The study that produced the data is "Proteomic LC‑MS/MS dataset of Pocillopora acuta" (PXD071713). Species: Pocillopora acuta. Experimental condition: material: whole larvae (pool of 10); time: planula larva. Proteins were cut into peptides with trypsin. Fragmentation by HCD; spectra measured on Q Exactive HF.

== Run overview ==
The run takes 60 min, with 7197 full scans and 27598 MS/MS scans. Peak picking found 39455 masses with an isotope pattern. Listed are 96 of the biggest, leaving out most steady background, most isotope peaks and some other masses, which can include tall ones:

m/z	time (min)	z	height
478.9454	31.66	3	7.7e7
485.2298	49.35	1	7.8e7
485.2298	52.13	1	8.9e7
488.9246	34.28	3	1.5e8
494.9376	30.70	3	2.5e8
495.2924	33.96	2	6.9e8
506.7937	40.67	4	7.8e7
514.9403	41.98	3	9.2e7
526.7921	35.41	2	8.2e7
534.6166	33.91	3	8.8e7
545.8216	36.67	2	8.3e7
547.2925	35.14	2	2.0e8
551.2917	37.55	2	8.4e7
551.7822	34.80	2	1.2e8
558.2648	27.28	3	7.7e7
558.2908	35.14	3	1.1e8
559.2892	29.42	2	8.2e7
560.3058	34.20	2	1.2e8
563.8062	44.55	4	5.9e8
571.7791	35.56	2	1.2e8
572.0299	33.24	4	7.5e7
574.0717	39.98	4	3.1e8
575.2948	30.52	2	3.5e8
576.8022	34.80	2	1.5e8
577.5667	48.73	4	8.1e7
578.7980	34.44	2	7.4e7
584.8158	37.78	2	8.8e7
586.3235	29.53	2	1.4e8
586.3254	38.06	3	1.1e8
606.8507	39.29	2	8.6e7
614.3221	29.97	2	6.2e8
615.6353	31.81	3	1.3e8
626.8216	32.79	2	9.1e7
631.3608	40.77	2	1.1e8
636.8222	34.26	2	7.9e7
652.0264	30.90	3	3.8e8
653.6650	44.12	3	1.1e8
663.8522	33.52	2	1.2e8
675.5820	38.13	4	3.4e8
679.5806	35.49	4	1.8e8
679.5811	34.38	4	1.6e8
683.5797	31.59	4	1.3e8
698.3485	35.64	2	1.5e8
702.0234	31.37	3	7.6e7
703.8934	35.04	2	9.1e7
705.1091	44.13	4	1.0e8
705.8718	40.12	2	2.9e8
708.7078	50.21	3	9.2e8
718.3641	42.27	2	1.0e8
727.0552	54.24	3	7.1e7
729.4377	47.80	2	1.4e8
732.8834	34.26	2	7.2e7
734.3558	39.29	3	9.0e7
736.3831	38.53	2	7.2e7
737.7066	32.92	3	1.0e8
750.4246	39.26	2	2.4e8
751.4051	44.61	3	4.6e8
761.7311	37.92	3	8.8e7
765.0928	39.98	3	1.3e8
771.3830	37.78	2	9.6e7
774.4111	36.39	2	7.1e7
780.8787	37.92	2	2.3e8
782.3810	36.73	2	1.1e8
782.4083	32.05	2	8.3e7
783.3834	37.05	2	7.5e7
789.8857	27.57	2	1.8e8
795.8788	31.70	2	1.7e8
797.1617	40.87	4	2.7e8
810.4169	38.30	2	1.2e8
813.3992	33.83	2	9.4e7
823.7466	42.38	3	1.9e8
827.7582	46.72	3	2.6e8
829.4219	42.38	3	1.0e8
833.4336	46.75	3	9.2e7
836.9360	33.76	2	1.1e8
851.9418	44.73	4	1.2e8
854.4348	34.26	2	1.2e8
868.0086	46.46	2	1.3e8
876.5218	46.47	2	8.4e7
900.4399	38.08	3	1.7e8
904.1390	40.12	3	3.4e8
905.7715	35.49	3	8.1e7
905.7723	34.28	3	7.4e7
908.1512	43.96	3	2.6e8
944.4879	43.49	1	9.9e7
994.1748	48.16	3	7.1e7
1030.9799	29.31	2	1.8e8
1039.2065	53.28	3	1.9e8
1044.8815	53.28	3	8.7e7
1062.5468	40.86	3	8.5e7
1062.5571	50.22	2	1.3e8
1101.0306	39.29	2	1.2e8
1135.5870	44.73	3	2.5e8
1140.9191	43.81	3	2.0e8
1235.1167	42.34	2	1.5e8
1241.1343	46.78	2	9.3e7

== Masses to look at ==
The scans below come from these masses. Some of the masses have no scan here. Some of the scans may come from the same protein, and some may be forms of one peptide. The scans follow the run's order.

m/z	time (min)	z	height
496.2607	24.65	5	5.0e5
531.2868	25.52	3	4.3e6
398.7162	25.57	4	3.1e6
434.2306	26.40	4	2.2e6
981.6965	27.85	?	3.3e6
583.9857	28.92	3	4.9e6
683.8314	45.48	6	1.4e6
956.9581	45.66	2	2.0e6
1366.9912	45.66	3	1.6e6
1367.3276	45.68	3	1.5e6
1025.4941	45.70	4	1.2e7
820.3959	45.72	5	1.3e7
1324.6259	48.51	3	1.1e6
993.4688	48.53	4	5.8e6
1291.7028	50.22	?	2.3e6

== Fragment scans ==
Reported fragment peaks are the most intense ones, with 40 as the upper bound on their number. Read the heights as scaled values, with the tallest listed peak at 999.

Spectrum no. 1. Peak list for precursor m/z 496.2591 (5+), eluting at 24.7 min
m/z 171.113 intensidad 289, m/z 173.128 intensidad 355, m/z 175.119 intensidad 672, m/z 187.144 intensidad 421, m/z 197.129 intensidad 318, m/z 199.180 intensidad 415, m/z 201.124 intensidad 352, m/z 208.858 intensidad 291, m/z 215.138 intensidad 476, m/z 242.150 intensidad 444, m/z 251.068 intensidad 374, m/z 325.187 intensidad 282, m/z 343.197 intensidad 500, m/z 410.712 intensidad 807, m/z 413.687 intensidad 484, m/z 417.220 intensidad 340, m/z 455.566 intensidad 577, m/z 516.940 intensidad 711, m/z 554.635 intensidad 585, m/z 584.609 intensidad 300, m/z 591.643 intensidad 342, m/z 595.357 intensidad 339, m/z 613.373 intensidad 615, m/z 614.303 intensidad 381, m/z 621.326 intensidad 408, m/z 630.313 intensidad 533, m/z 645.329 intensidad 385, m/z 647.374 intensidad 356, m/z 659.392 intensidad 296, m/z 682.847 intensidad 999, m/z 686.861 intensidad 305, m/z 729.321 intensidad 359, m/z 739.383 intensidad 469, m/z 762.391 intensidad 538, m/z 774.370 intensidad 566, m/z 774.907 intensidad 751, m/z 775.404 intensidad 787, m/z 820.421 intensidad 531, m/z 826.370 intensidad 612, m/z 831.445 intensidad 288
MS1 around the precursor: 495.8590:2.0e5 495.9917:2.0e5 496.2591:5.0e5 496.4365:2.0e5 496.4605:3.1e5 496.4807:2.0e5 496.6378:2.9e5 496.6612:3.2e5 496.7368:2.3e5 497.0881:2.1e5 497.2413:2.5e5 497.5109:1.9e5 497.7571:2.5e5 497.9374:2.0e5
Ion assignments:
175.119  y1
647.374  y5
762.391  y6
682.847  y11++
455.566  y11+++
739.383  y12++
774.907  y13++
516.940  y13+++
831.445  y14++
554.635  y14+++
621.326  y16+++
242.150  b2
343.197  b3
325.187  b3-H2O
187.144  internal TL-CO
197.129  internal TL-H2O
215.138  internal TL
775.404  y13++ 13C
Likeliest peptide: LQTLC(cam)AEIAIHEAHKDAIC(cam)KR [0.99]
Protein: Spectrin beta chain (PMEA_00014507, A0AAU9X0S5, Pocillopora meandrina)

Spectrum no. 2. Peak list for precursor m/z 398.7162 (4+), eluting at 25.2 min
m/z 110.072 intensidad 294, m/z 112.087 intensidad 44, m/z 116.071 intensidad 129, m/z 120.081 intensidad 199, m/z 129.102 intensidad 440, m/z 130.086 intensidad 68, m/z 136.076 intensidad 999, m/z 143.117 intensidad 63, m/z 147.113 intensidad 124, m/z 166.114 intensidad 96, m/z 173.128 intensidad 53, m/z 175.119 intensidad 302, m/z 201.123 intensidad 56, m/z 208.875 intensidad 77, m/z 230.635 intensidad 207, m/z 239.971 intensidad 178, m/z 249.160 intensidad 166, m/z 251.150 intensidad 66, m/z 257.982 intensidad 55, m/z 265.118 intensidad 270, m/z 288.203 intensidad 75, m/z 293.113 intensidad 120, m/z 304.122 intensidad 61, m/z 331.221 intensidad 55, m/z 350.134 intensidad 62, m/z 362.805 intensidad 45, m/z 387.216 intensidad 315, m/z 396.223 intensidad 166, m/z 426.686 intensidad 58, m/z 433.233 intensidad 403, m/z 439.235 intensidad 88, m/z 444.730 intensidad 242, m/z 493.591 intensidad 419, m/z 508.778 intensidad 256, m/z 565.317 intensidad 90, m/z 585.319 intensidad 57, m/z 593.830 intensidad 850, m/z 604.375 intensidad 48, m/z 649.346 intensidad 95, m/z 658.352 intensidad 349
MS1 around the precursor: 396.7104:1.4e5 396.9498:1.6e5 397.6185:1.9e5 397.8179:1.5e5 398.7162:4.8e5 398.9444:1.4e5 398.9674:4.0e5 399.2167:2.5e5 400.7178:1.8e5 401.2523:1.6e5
Ion assignments:
175.119  y1
331.221  y2
166.114  y2++
230.635  y3++
387.216  y6++
444.730  y7++
508.778  y8++
565.317  y9++
593.830  y10++
396.223  y10+++
658.352  y11++
439.235  y11+++
493.591  y12+++
585.319  y10-NH3++
649.346  y11-H2O++
249.160  a2
265.118  internal YE-CO
293.113  internal YE
350.134  internal YEG
112.087  Imm-R-NH3
136.076  Imm-Y
Likeliest peptide: LYEGLKDLAEERR [0.99]
Protein: Spectrin beta chain (PMEA_00014507, A0AAU9X0S5, Pocillopora meandrina)

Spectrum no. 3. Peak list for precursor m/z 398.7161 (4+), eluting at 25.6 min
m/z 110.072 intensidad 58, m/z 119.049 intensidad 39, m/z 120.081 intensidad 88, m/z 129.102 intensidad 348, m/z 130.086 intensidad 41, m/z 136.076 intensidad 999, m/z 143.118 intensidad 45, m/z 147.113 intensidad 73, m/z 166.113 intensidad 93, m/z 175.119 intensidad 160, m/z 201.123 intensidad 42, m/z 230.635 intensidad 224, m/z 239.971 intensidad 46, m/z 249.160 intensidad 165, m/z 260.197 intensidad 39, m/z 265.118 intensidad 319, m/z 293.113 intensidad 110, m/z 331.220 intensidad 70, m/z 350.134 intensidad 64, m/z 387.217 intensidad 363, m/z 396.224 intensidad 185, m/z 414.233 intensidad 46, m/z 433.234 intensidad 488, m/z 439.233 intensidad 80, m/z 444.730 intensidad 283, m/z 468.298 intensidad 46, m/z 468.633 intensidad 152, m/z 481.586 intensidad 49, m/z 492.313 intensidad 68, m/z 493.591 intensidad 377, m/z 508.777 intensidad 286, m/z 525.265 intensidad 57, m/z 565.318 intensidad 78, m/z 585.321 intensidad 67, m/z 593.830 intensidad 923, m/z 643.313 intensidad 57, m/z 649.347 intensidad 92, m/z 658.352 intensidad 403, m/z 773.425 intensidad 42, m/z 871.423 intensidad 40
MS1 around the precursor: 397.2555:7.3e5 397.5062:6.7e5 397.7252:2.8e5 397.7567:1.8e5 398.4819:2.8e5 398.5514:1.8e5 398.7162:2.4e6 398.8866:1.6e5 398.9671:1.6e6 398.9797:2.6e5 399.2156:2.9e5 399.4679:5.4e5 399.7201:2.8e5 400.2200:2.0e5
Same precursor as scan 2 and at about the same time. Recurring here: that scan's y7++, y8++, y9++, y10++, y10+++, y11++, y11+++ and y12+++.
Ion assignments:
175.119  y1
331.220  y2
166.113  y2++
230.635  y3++
773.425  y6
387.217  y6++
444.730  y7++
508.777  y8++
565.318  y9++
593.830  y10++
396.224  y10+++
658.352  y11++
439.233  y11+++
493.591  y12+++
643.313  y5-NH3
871.423  y7-NH3
585.321  y10-NH3++
649.347  y11-H2O++
249.160  a2
265.118  internal YE-CO
293.113  internal YE
350.134  internal YEG
414.233  internal GLKD
136.076  Imm-Y
Likeliest peptide: LYEGLKDLAEERR [0.99]
Protein: Spectrin beta chain (PMEA_00014507, A0AAU9X0S5, Pocillopora meandrina)

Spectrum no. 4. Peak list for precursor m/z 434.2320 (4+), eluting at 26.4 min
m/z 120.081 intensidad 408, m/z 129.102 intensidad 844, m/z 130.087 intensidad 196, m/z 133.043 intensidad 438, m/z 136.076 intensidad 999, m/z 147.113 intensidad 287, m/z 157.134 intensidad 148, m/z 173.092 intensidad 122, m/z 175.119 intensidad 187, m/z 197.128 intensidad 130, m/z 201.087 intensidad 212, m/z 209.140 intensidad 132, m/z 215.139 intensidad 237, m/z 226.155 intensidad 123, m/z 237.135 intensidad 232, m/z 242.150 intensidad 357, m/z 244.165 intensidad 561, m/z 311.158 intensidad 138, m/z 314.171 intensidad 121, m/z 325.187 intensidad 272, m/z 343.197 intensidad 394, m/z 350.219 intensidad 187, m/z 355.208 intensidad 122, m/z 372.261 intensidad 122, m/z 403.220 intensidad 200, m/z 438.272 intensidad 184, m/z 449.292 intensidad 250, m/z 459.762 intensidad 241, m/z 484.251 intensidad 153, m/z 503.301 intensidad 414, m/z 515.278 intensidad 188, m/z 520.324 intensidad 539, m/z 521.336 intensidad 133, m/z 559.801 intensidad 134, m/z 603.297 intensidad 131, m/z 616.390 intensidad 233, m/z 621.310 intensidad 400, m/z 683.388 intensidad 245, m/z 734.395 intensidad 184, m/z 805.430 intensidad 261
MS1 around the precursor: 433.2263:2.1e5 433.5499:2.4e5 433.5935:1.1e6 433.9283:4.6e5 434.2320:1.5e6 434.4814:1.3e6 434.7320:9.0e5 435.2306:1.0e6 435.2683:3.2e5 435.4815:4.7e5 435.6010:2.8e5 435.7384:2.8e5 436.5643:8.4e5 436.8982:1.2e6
Against scan 1, this peptide measures about 743.36 Da lighter. The peaks in common include that scan's b2 and b3. Shifted by that mass, divided by the ion's charge: that scan's y13++ to 403.220 (y7++ here), y14++ to 459.762 (y8++ here).
Ion assignments:
147.113  y1
355.208  y3
484.251  y4
621.310  y5
311.158  y5++
734.395  y6
805.430  y7
403.220  y7++
459.762  y8++
559.801  y10++
242.150  b2
343.197  b3
129.102  y1-H2O
130.087  y1-NH3
603.297  y5-H2O
515.278  y9-H2O++
325.187  b3-H2O
438.272  b4-H2O
314.171  internal AEI
133.043  Imm-C(cam)
Likeliest peptide: LQTLC(cam)AEIAIHEAHK [0.99]
Protein: Spectrin beta chain (PMEA_00014507, A0AAU9X0S5, Pocillopora meandrina)

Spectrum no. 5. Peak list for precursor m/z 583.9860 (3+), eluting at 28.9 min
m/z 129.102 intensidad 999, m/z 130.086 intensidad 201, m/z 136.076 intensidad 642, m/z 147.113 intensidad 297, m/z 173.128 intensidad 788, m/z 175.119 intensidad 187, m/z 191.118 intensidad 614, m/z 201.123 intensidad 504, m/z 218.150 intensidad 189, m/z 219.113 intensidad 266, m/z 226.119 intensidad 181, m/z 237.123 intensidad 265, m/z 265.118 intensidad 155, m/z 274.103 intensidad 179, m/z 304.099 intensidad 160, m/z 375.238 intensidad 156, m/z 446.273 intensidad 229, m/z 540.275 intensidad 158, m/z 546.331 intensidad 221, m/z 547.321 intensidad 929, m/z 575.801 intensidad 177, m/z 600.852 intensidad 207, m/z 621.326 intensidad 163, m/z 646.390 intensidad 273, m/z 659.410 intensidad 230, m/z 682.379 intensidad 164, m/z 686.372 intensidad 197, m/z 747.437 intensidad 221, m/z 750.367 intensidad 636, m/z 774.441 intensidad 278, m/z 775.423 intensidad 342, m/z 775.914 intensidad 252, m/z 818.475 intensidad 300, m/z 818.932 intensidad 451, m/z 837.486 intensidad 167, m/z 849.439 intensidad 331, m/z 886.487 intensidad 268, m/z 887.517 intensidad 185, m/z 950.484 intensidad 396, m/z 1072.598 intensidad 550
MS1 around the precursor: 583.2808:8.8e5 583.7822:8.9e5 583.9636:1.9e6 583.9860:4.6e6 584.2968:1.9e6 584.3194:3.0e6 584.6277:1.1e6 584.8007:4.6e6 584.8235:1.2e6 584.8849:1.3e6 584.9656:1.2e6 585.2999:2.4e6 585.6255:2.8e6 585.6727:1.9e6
Ion assignments:
147.113  y1
218.150  y2
546.331  y5
659.410  y6
774.441  y7
887.517  y8
1072.598  y10
600.852  y11++
682.379  y12++
775.423  y14++
818.932  y15++
201.123  b2
129.102  y1-H2O
130.086  y1-NH3
173.128  a2
274.103  internal SDA
136.076  Imm-Y
Likeliest peptide: LSDAYKGQLDLSLQAK [0.99]
Protein: Spectrin beta chain (PMEA_00014507, A0AAU9X0S5, Pocillopora meandrina)
Looks chimeric with: YTPQQNAEATVTALSR [z=3] - y1 175.119, b2 265.118, y3 375.238, y4 446.273, y5 547.321, y6 646.390, y7 747.437, y8 818.475

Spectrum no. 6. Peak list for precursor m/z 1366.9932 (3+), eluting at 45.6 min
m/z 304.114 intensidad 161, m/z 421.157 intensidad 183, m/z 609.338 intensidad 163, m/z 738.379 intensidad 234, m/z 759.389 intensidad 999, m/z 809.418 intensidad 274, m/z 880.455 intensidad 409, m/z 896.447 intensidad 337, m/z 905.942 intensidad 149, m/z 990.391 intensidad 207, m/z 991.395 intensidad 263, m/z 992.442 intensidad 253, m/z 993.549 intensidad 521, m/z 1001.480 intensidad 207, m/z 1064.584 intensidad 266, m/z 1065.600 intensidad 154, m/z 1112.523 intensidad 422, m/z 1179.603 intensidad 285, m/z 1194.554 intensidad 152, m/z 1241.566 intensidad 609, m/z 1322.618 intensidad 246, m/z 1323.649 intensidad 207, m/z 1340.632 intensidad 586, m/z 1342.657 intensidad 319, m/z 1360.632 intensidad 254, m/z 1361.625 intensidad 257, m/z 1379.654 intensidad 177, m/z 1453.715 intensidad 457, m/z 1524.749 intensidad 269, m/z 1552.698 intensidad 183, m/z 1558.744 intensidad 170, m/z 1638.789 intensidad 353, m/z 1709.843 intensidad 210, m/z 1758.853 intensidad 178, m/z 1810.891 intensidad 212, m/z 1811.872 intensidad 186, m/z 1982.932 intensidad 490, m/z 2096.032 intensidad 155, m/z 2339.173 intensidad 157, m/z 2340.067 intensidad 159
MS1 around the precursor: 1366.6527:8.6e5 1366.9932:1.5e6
Ion assignments:
759.389  y7
896.447  y8
1112.523  y10
1241.566  y11
1340.632  y12
1453.715  y13
1524.749  y14
1638.789  y15
1709.843  y16
1810.891  y17
905.942  y17++
1982.932  y19
2096.032  y20
1552.698  y29++
609.338  b5
738.379  b6
809.418  b7
880.455  b8
993.549  b9
1064.584  b10
1179.603  b11
1342.657  b12
1558.744  b14
1758.853  b16
1001.480  b18++
1194.554  b22++
1322.618  b25++
1360.632  parent-NH3+++
Likeliest peptide: KHETLEAAIADYSETVNELGDTANALVESEHPESEAVK at M+2 [0.99]
Protein: Spectrin beta chain (PMEA_00014507, A0AAU9X0S5, Pocillopora meandrina)

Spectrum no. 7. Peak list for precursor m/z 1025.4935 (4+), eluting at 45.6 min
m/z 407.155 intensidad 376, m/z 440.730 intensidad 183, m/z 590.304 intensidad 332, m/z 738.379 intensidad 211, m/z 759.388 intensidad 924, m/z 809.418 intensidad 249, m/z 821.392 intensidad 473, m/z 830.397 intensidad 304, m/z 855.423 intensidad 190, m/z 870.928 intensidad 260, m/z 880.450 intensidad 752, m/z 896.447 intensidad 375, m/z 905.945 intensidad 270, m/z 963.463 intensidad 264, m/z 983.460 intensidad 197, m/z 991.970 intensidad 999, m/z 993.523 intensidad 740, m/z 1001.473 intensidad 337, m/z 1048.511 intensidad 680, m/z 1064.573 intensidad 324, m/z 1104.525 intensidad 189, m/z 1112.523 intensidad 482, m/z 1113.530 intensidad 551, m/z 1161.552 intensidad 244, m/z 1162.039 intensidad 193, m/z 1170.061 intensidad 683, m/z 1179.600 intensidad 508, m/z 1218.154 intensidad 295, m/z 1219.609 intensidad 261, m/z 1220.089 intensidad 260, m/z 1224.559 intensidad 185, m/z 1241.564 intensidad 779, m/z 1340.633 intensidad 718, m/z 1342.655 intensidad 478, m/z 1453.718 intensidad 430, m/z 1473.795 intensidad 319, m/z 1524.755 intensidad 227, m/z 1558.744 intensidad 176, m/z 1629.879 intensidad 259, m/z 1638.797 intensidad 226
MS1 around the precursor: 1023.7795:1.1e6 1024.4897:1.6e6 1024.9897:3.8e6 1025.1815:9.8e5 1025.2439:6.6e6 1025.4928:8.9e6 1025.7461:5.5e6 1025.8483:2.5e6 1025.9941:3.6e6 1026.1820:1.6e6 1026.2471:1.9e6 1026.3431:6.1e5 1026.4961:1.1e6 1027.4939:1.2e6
Ion assignments:
759.388  y7
896.447  y8
1112.523  y10
1241.564  y11
1340.633  y12
1453.718  y13
1524.755  y14
1638.797  y15
855.423  y16++
905.945  y17++
963.463  y18++
991.970  y19++
1048.511  y20++
1170.061  y22++
738.379  b6
809.418  b7
880.450  b8
440.730  b8++
1064.573  b10
1179.600  b11
590.304  b11++
1342.655  b12
1558.744  b14
830.397  b15++
1001.473  b18++
1113.530  b31+++
983.460  y19-NH3++
1104.525  y21-NH3++
821.392  b15-H2O++
870.928  b16-H2O++
Likeliest peptide: KHETLEAAIADYSETVNELGDTANALVESEHPESEAVK at M+2 [0.99]
Protein: Spectrin beta chain (PMEA_00014507, A0AAU9X0S5, Pocillopora meandrina)

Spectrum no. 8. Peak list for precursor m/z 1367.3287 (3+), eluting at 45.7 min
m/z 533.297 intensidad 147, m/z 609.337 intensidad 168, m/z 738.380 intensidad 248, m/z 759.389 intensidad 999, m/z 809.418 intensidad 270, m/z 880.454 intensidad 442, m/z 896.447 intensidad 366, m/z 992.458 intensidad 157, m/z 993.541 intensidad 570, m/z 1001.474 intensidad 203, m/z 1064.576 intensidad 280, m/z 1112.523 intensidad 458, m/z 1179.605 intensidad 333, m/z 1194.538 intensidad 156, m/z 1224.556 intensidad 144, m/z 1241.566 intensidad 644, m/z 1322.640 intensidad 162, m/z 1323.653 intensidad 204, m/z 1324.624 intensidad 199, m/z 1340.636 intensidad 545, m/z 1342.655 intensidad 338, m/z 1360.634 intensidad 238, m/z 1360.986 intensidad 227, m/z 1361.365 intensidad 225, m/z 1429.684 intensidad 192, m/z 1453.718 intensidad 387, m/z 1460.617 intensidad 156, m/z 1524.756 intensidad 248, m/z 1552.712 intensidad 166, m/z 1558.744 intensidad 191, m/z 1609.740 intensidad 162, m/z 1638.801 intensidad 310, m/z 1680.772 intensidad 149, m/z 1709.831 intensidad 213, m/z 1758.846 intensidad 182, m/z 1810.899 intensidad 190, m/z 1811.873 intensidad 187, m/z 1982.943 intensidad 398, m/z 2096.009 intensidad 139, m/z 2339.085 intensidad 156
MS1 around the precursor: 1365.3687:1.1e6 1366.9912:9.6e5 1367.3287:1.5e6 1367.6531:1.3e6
Ion assignments:
533.297  y5
759.389  y7
896.447  y8
1112.523  y10
1241.566  y11
1340.636  y12
1453.718  y13
1524.756  y14
1638.801  y15
1709.831  y16
1810.899  y17
1982.943  y19
2096.009  y20
2339.085  y22
1552.712  y29++
609.337  b5
738.380  b6
809.418  b7
880.454  b8
993.541  b9
1064.576  b10
1179.605  b11
1342.655  b12
1429.684  b13
1558.744  b14
1758.846  b16
1001.474  b18++
1322.640  b25++
992.458  b18-H2O++
1360.634  parent-NH3+++
Likeliest peptide: KHETLEAAIADYSETVNELGDTANALVESEHPESEAVK at M+3 [0.99]
Protein: Spectrin beta chain (PMEA_00014507, A0AAU9X0S5, Pocillopora meandrina)

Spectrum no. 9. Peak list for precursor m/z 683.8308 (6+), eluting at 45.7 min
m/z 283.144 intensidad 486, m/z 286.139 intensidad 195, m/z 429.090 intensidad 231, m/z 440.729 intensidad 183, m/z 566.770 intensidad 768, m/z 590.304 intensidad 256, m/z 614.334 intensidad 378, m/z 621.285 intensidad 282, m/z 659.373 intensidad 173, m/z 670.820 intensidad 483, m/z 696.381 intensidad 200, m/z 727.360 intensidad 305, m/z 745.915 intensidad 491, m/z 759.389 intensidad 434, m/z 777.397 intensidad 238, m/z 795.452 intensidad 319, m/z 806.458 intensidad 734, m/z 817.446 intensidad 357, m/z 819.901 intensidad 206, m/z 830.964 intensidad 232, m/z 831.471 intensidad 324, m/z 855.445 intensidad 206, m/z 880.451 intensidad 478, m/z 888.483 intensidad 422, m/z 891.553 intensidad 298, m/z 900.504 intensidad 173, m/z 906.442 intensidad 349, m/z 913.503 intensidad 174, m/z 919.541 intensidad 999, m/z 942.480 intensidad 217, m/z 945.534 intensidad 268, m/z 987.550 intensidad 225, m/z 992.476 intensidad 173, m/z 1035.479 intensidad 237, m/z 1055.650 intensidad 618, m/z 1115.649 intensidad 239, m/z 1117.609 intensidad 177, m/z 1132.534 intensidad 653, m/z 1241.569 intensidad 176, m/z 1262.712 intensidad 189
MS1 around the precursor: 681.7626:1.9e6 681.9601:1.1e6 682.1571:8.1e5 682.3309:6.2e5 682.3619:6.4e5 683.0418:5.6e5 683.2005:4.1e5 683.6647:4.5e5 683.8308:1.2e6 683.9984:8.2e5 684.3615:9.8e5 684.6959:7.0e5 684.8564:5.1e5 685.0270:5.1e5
Ion assignments:
759.389  y7
1241.569  y11
621.285  y11++
670.820  y12++
727.360  y13++
819.901  y15++
1035.479  y29+++
880.451  b8
440.729  b8++
590.304  b11++
992.476  b18-H2O++
286.139  internal LGD
Likeliest peptide: KHETLEAAIADYSETVNELGDTANALVESEHPESEAVK at M+1 [0.45]; else KHETLEAAIADYSETVNELGDTAN(deam)ALVESEHPESEAVK [0.10]; else KHETLEAAIADYSETVN(deam)ELGDTANALVESEHPESEAVK [0.05]
Deamidation and a 13C precursor both add about 1 Da.
Protein: Spectrin beta chain (PMEA_00014507, A0AAU9X0S5, Pocillopora meandrina), if the peptide is right

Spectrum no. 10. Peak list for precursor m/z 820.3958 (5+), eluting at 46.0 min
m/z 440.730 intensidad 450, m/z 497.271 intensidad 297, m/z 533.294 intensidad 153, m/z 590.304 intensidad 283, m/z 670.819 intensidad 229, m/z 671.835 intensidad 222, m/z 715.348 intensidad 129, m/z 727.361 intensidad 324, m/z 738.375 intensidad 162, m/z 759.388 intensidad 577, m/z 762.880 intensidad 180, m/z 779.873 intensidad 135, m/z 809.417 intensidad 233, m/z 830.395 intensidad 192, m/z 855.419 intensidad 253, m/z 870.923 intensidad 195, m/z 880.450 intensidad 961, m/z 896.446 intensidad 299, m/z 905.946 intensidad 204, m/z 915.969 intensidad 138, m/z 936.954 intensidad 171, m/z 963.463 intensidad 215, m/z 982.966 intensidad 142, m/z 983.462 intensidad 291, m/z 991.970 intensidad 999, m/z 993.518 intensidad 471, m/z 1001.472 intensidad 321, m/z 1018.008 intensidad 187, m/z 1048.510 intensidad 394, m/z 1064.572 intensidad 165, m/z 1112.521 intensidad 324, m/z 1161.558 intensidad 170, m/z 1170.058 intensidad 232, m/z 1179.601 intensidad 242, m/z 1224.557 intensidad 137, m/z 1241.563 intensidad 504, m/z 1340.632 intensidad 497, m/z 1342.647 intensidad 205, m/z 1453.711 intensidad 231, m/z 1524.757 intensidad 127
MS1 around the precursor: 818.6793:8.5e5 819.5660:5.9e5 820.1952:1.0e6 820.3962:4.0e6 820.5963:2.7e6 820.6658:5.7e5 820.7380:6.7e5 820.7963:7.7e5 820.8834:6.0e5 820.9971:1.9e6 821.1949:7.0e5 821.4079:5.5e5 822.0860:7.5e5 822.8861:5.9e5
Ion assignments:
533.294  y5
759.388  y7
896.446  y8
1112.521  y10
1241.563  y11
1340.632  y12
670.819  y12++
1453.711  y13
727.361  y13++
1524.757  y14
762.880  y14++
855.419  y16++
905.946  y17++
963.463  y18++
991.970  y19++
1048.510  y20++
1170.058  y22++
738.375  b6
809.417  b7
880.450  b8
440.730  b8++
497.271  b9++
1064.572  b10
1179.601  b11
590.304  b11++
671.835  b12++
715.348  b13++
779.873  b14++
830.395  b15++
936.954  b17++
1001.472  b18++
982.966  y19-H2O++
983.462  y19-NH3++
870.923  b16-H2O++
Likeliest peptide: KHETLEAAIADYSETVNELGDTANALVESEHPESEAVK at M+1 [0.99]
Protein: Spectrin beta chain (PMEA_00014507, A0AAU9X0S5, Pocillopora meandrina)

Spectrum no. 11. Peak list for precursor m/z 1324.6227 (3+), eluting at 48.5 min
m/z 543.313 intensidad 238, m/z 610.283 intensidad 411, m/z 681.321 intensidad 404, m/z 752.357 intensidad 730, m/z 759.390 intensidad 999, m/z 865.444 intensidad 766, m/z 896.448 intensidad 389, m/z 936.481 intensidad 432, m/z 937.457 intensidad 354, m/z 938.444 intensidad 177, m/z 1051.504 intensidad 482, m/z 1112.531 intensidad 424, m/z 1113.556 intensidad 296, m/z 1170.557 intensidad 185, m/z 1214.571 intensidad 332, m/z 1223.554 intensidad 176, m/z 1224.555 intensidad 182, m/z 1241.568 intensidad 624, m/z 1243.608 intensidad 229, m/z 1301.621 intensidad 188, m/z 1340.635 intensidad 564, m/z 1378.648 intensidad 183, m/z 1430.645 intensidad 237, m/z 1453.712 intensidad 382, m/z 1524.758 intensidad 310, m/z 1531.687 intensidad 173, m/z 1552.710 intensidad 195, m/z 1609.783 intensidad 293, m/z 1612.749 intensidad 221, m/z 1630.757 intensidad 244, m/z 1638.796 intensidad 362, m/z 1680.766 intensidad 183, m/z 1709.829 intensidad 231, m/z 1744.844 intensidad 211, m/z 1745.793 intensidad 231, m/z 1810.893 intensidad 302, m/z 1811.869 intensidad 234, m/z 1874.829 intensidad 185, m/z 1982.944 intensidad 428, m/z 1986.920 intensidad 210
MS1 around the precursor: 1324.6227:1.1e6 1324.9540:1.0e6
Ion assignments:
759.390  y7
896.448  y8
1112.531  y10
1241.568  y11
1340.635  y12
1453.712  y13
1524.758  y14
1638.796  y15
1709.829  y16
1810.893  y17
1982.944  y19
1170.557  y22++
1378.648  y26++
1680.766  y32++
610.283  b5
681.321  b6
752.357  b7
865.444  b8
936.481  b9
1051.504  b10
1214.571  b11
1301.621  b12
1430.645  b13
1531.687  b14
1630.757  b15
1745.793  b16
1874.829  b17
1223.554  b23++
1224.555  y11-NH3
1612.749  b15-H2O
Likeliest peptide: HETLEAAIADYSETVN(deam)ELGDTANALVESEHPESEAVK at M+2 [0.80]; else HETLEAAIADYSETVNELGDTANALVESEHPESEAVK at M+3 [0.10]
Deamidation and a 13C precursor both add about 1 Da.
Protein: Spectrin beta chain (PMEA_00014507, A0AAU9X0S5, Pocillopora meandrina)

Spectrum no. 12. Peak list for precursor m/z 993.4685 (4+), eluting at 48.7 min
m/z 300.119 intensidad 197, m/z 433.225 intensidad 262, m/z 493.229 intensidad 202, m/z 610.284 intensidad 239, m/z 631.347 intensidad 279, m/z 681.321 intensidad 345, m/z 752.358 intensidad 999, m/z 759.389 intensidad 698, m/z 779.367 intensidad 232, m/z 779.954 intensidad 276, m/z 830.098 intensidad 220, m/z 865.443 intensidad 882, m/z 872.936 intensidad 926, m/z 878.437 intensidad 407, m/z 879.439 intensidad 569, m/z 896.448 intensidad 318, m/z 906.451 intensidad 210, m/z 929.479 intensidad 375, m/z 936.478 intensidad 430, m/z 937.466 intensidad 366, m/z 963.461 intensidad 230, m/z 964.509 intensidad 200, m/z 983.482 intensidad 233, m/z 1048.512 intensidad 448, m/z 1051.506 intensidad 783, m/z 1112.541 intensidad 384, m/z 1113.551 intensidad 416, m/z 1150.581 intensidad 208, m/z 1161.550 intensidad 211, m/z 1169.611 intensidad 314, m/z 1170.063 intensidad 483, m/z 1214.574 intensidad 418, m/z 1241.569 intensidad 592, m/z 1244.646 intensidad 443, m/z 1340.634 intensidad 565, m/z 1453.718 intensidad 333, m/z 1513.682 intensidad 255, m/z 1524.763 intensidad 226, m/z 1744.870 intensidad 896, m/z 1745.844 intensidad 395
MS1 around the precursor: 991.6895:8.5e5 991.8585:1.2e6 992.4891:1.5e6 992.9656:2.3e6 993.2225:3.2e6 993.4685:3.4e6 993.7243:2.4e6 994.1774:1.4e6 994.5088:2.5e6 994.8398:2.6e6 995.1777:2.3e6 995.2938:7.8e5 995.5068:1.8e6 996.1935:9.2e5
Ion assignments:
759.389  y7
896.448  y8
1241.569  y11
1340.634  y12
1453.718  y13
1524.763  y14
963.461  y18++
1048.512  y20++
1170.063  y22++
610.284  b5
681.321  b6
752.358  b7
865.443  b8
433.225  b8++
936.478  b9
1051.506  b10
1214.574  b11
878.437  y8-H2O
1161.550  y22-NH3++
1513.682  b14-H2O
879.439  y8-H2O 13C
Likeliest peptide: HETLEAAIADYSETVNELGDTANALVESEHPESEAVK at M+2 [0.85]
Protein: Spectrin beta chain (PMEA_00014507, A0AAU9X0S5, Pocillopora meandrina)

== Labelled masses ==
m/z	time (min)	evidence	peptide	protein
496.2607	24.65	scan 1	LQTLC(cam)AEIAIHEAHKDAIC(cam)KR	Spectrin beta chain (A0AAU9X0S5)
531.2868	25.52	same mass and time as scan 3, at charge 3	LYEGLKDLAEERR	Spectrin beta chain (A0AAU9X0S5)
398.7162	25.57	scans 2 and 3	LYEGLKDLAEERR	Spectrin beta chain (A0AAU9X0S5)
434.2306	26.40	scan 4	LQTLC(cam)AEIAIHEAHK	Spectrin beta chain (A0AAU9X0S5)
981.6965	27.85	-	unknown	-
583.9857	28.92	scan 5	LSDAYKGQLDLSLQAK	Spectrin beta chain (A0AAU9X0S5)
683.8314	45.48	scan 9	KHETLEAAIADYSETVNELGDTANALVESEHPESEAVK at M+1 (only a guess)	Spectrin beta chain (A0AAU9X0S5), if the peptide is right
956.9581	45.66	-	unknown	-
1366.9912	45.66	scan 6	KHETLEAAIADYSETVNELGDTANALVESEHPESEAVK at M+2	Spectrin beta chain (A0AAU9X0S5)
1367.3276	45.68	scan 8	KHETLEAAIADYSETVNELGDTANALVESEHPESEAVK at M+3	Spectrin beta chain (A0AAU9X0S5)
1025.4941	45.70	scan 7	KHETLEAAIADYSETVNELGDTANALVESEHPESEAVK at M+2	Spectrin beta chain (A0AAU9X0S5)
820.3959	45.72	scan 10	KHETLEAAIADYSETVNELGDTANALVESEHPESEAVK at M+1	Spectrin beta chain (A0AAU9X0S5)
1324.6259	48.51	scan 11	HETLEAAIADYSETVN(deam)ELGDTANALVESEHPESEAVK at M+2 (uncertain)	Spectrin beta chain (A0AAU9X0S5)
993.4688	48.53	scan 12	HETLEAAIADYSETVNELGDTANALVESEHPESEAVK at M+2	Spectrin beta chain (A0AAU9X0S5)
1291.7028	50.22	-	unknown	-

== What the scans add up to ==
- Scans 1, 2, 3, 4, 5, 6, 7, 8, 10, 11 and 12: 6 peptides of Spectrin beta chain (PMEA_00014507, A0AAU9X0S5, Pocillopora meandrina). These scans cover residues 1597-1617, 1649-1664, 1702-1739 and 1748-1760 of its 2393 residues. Scan 9 may belong here too.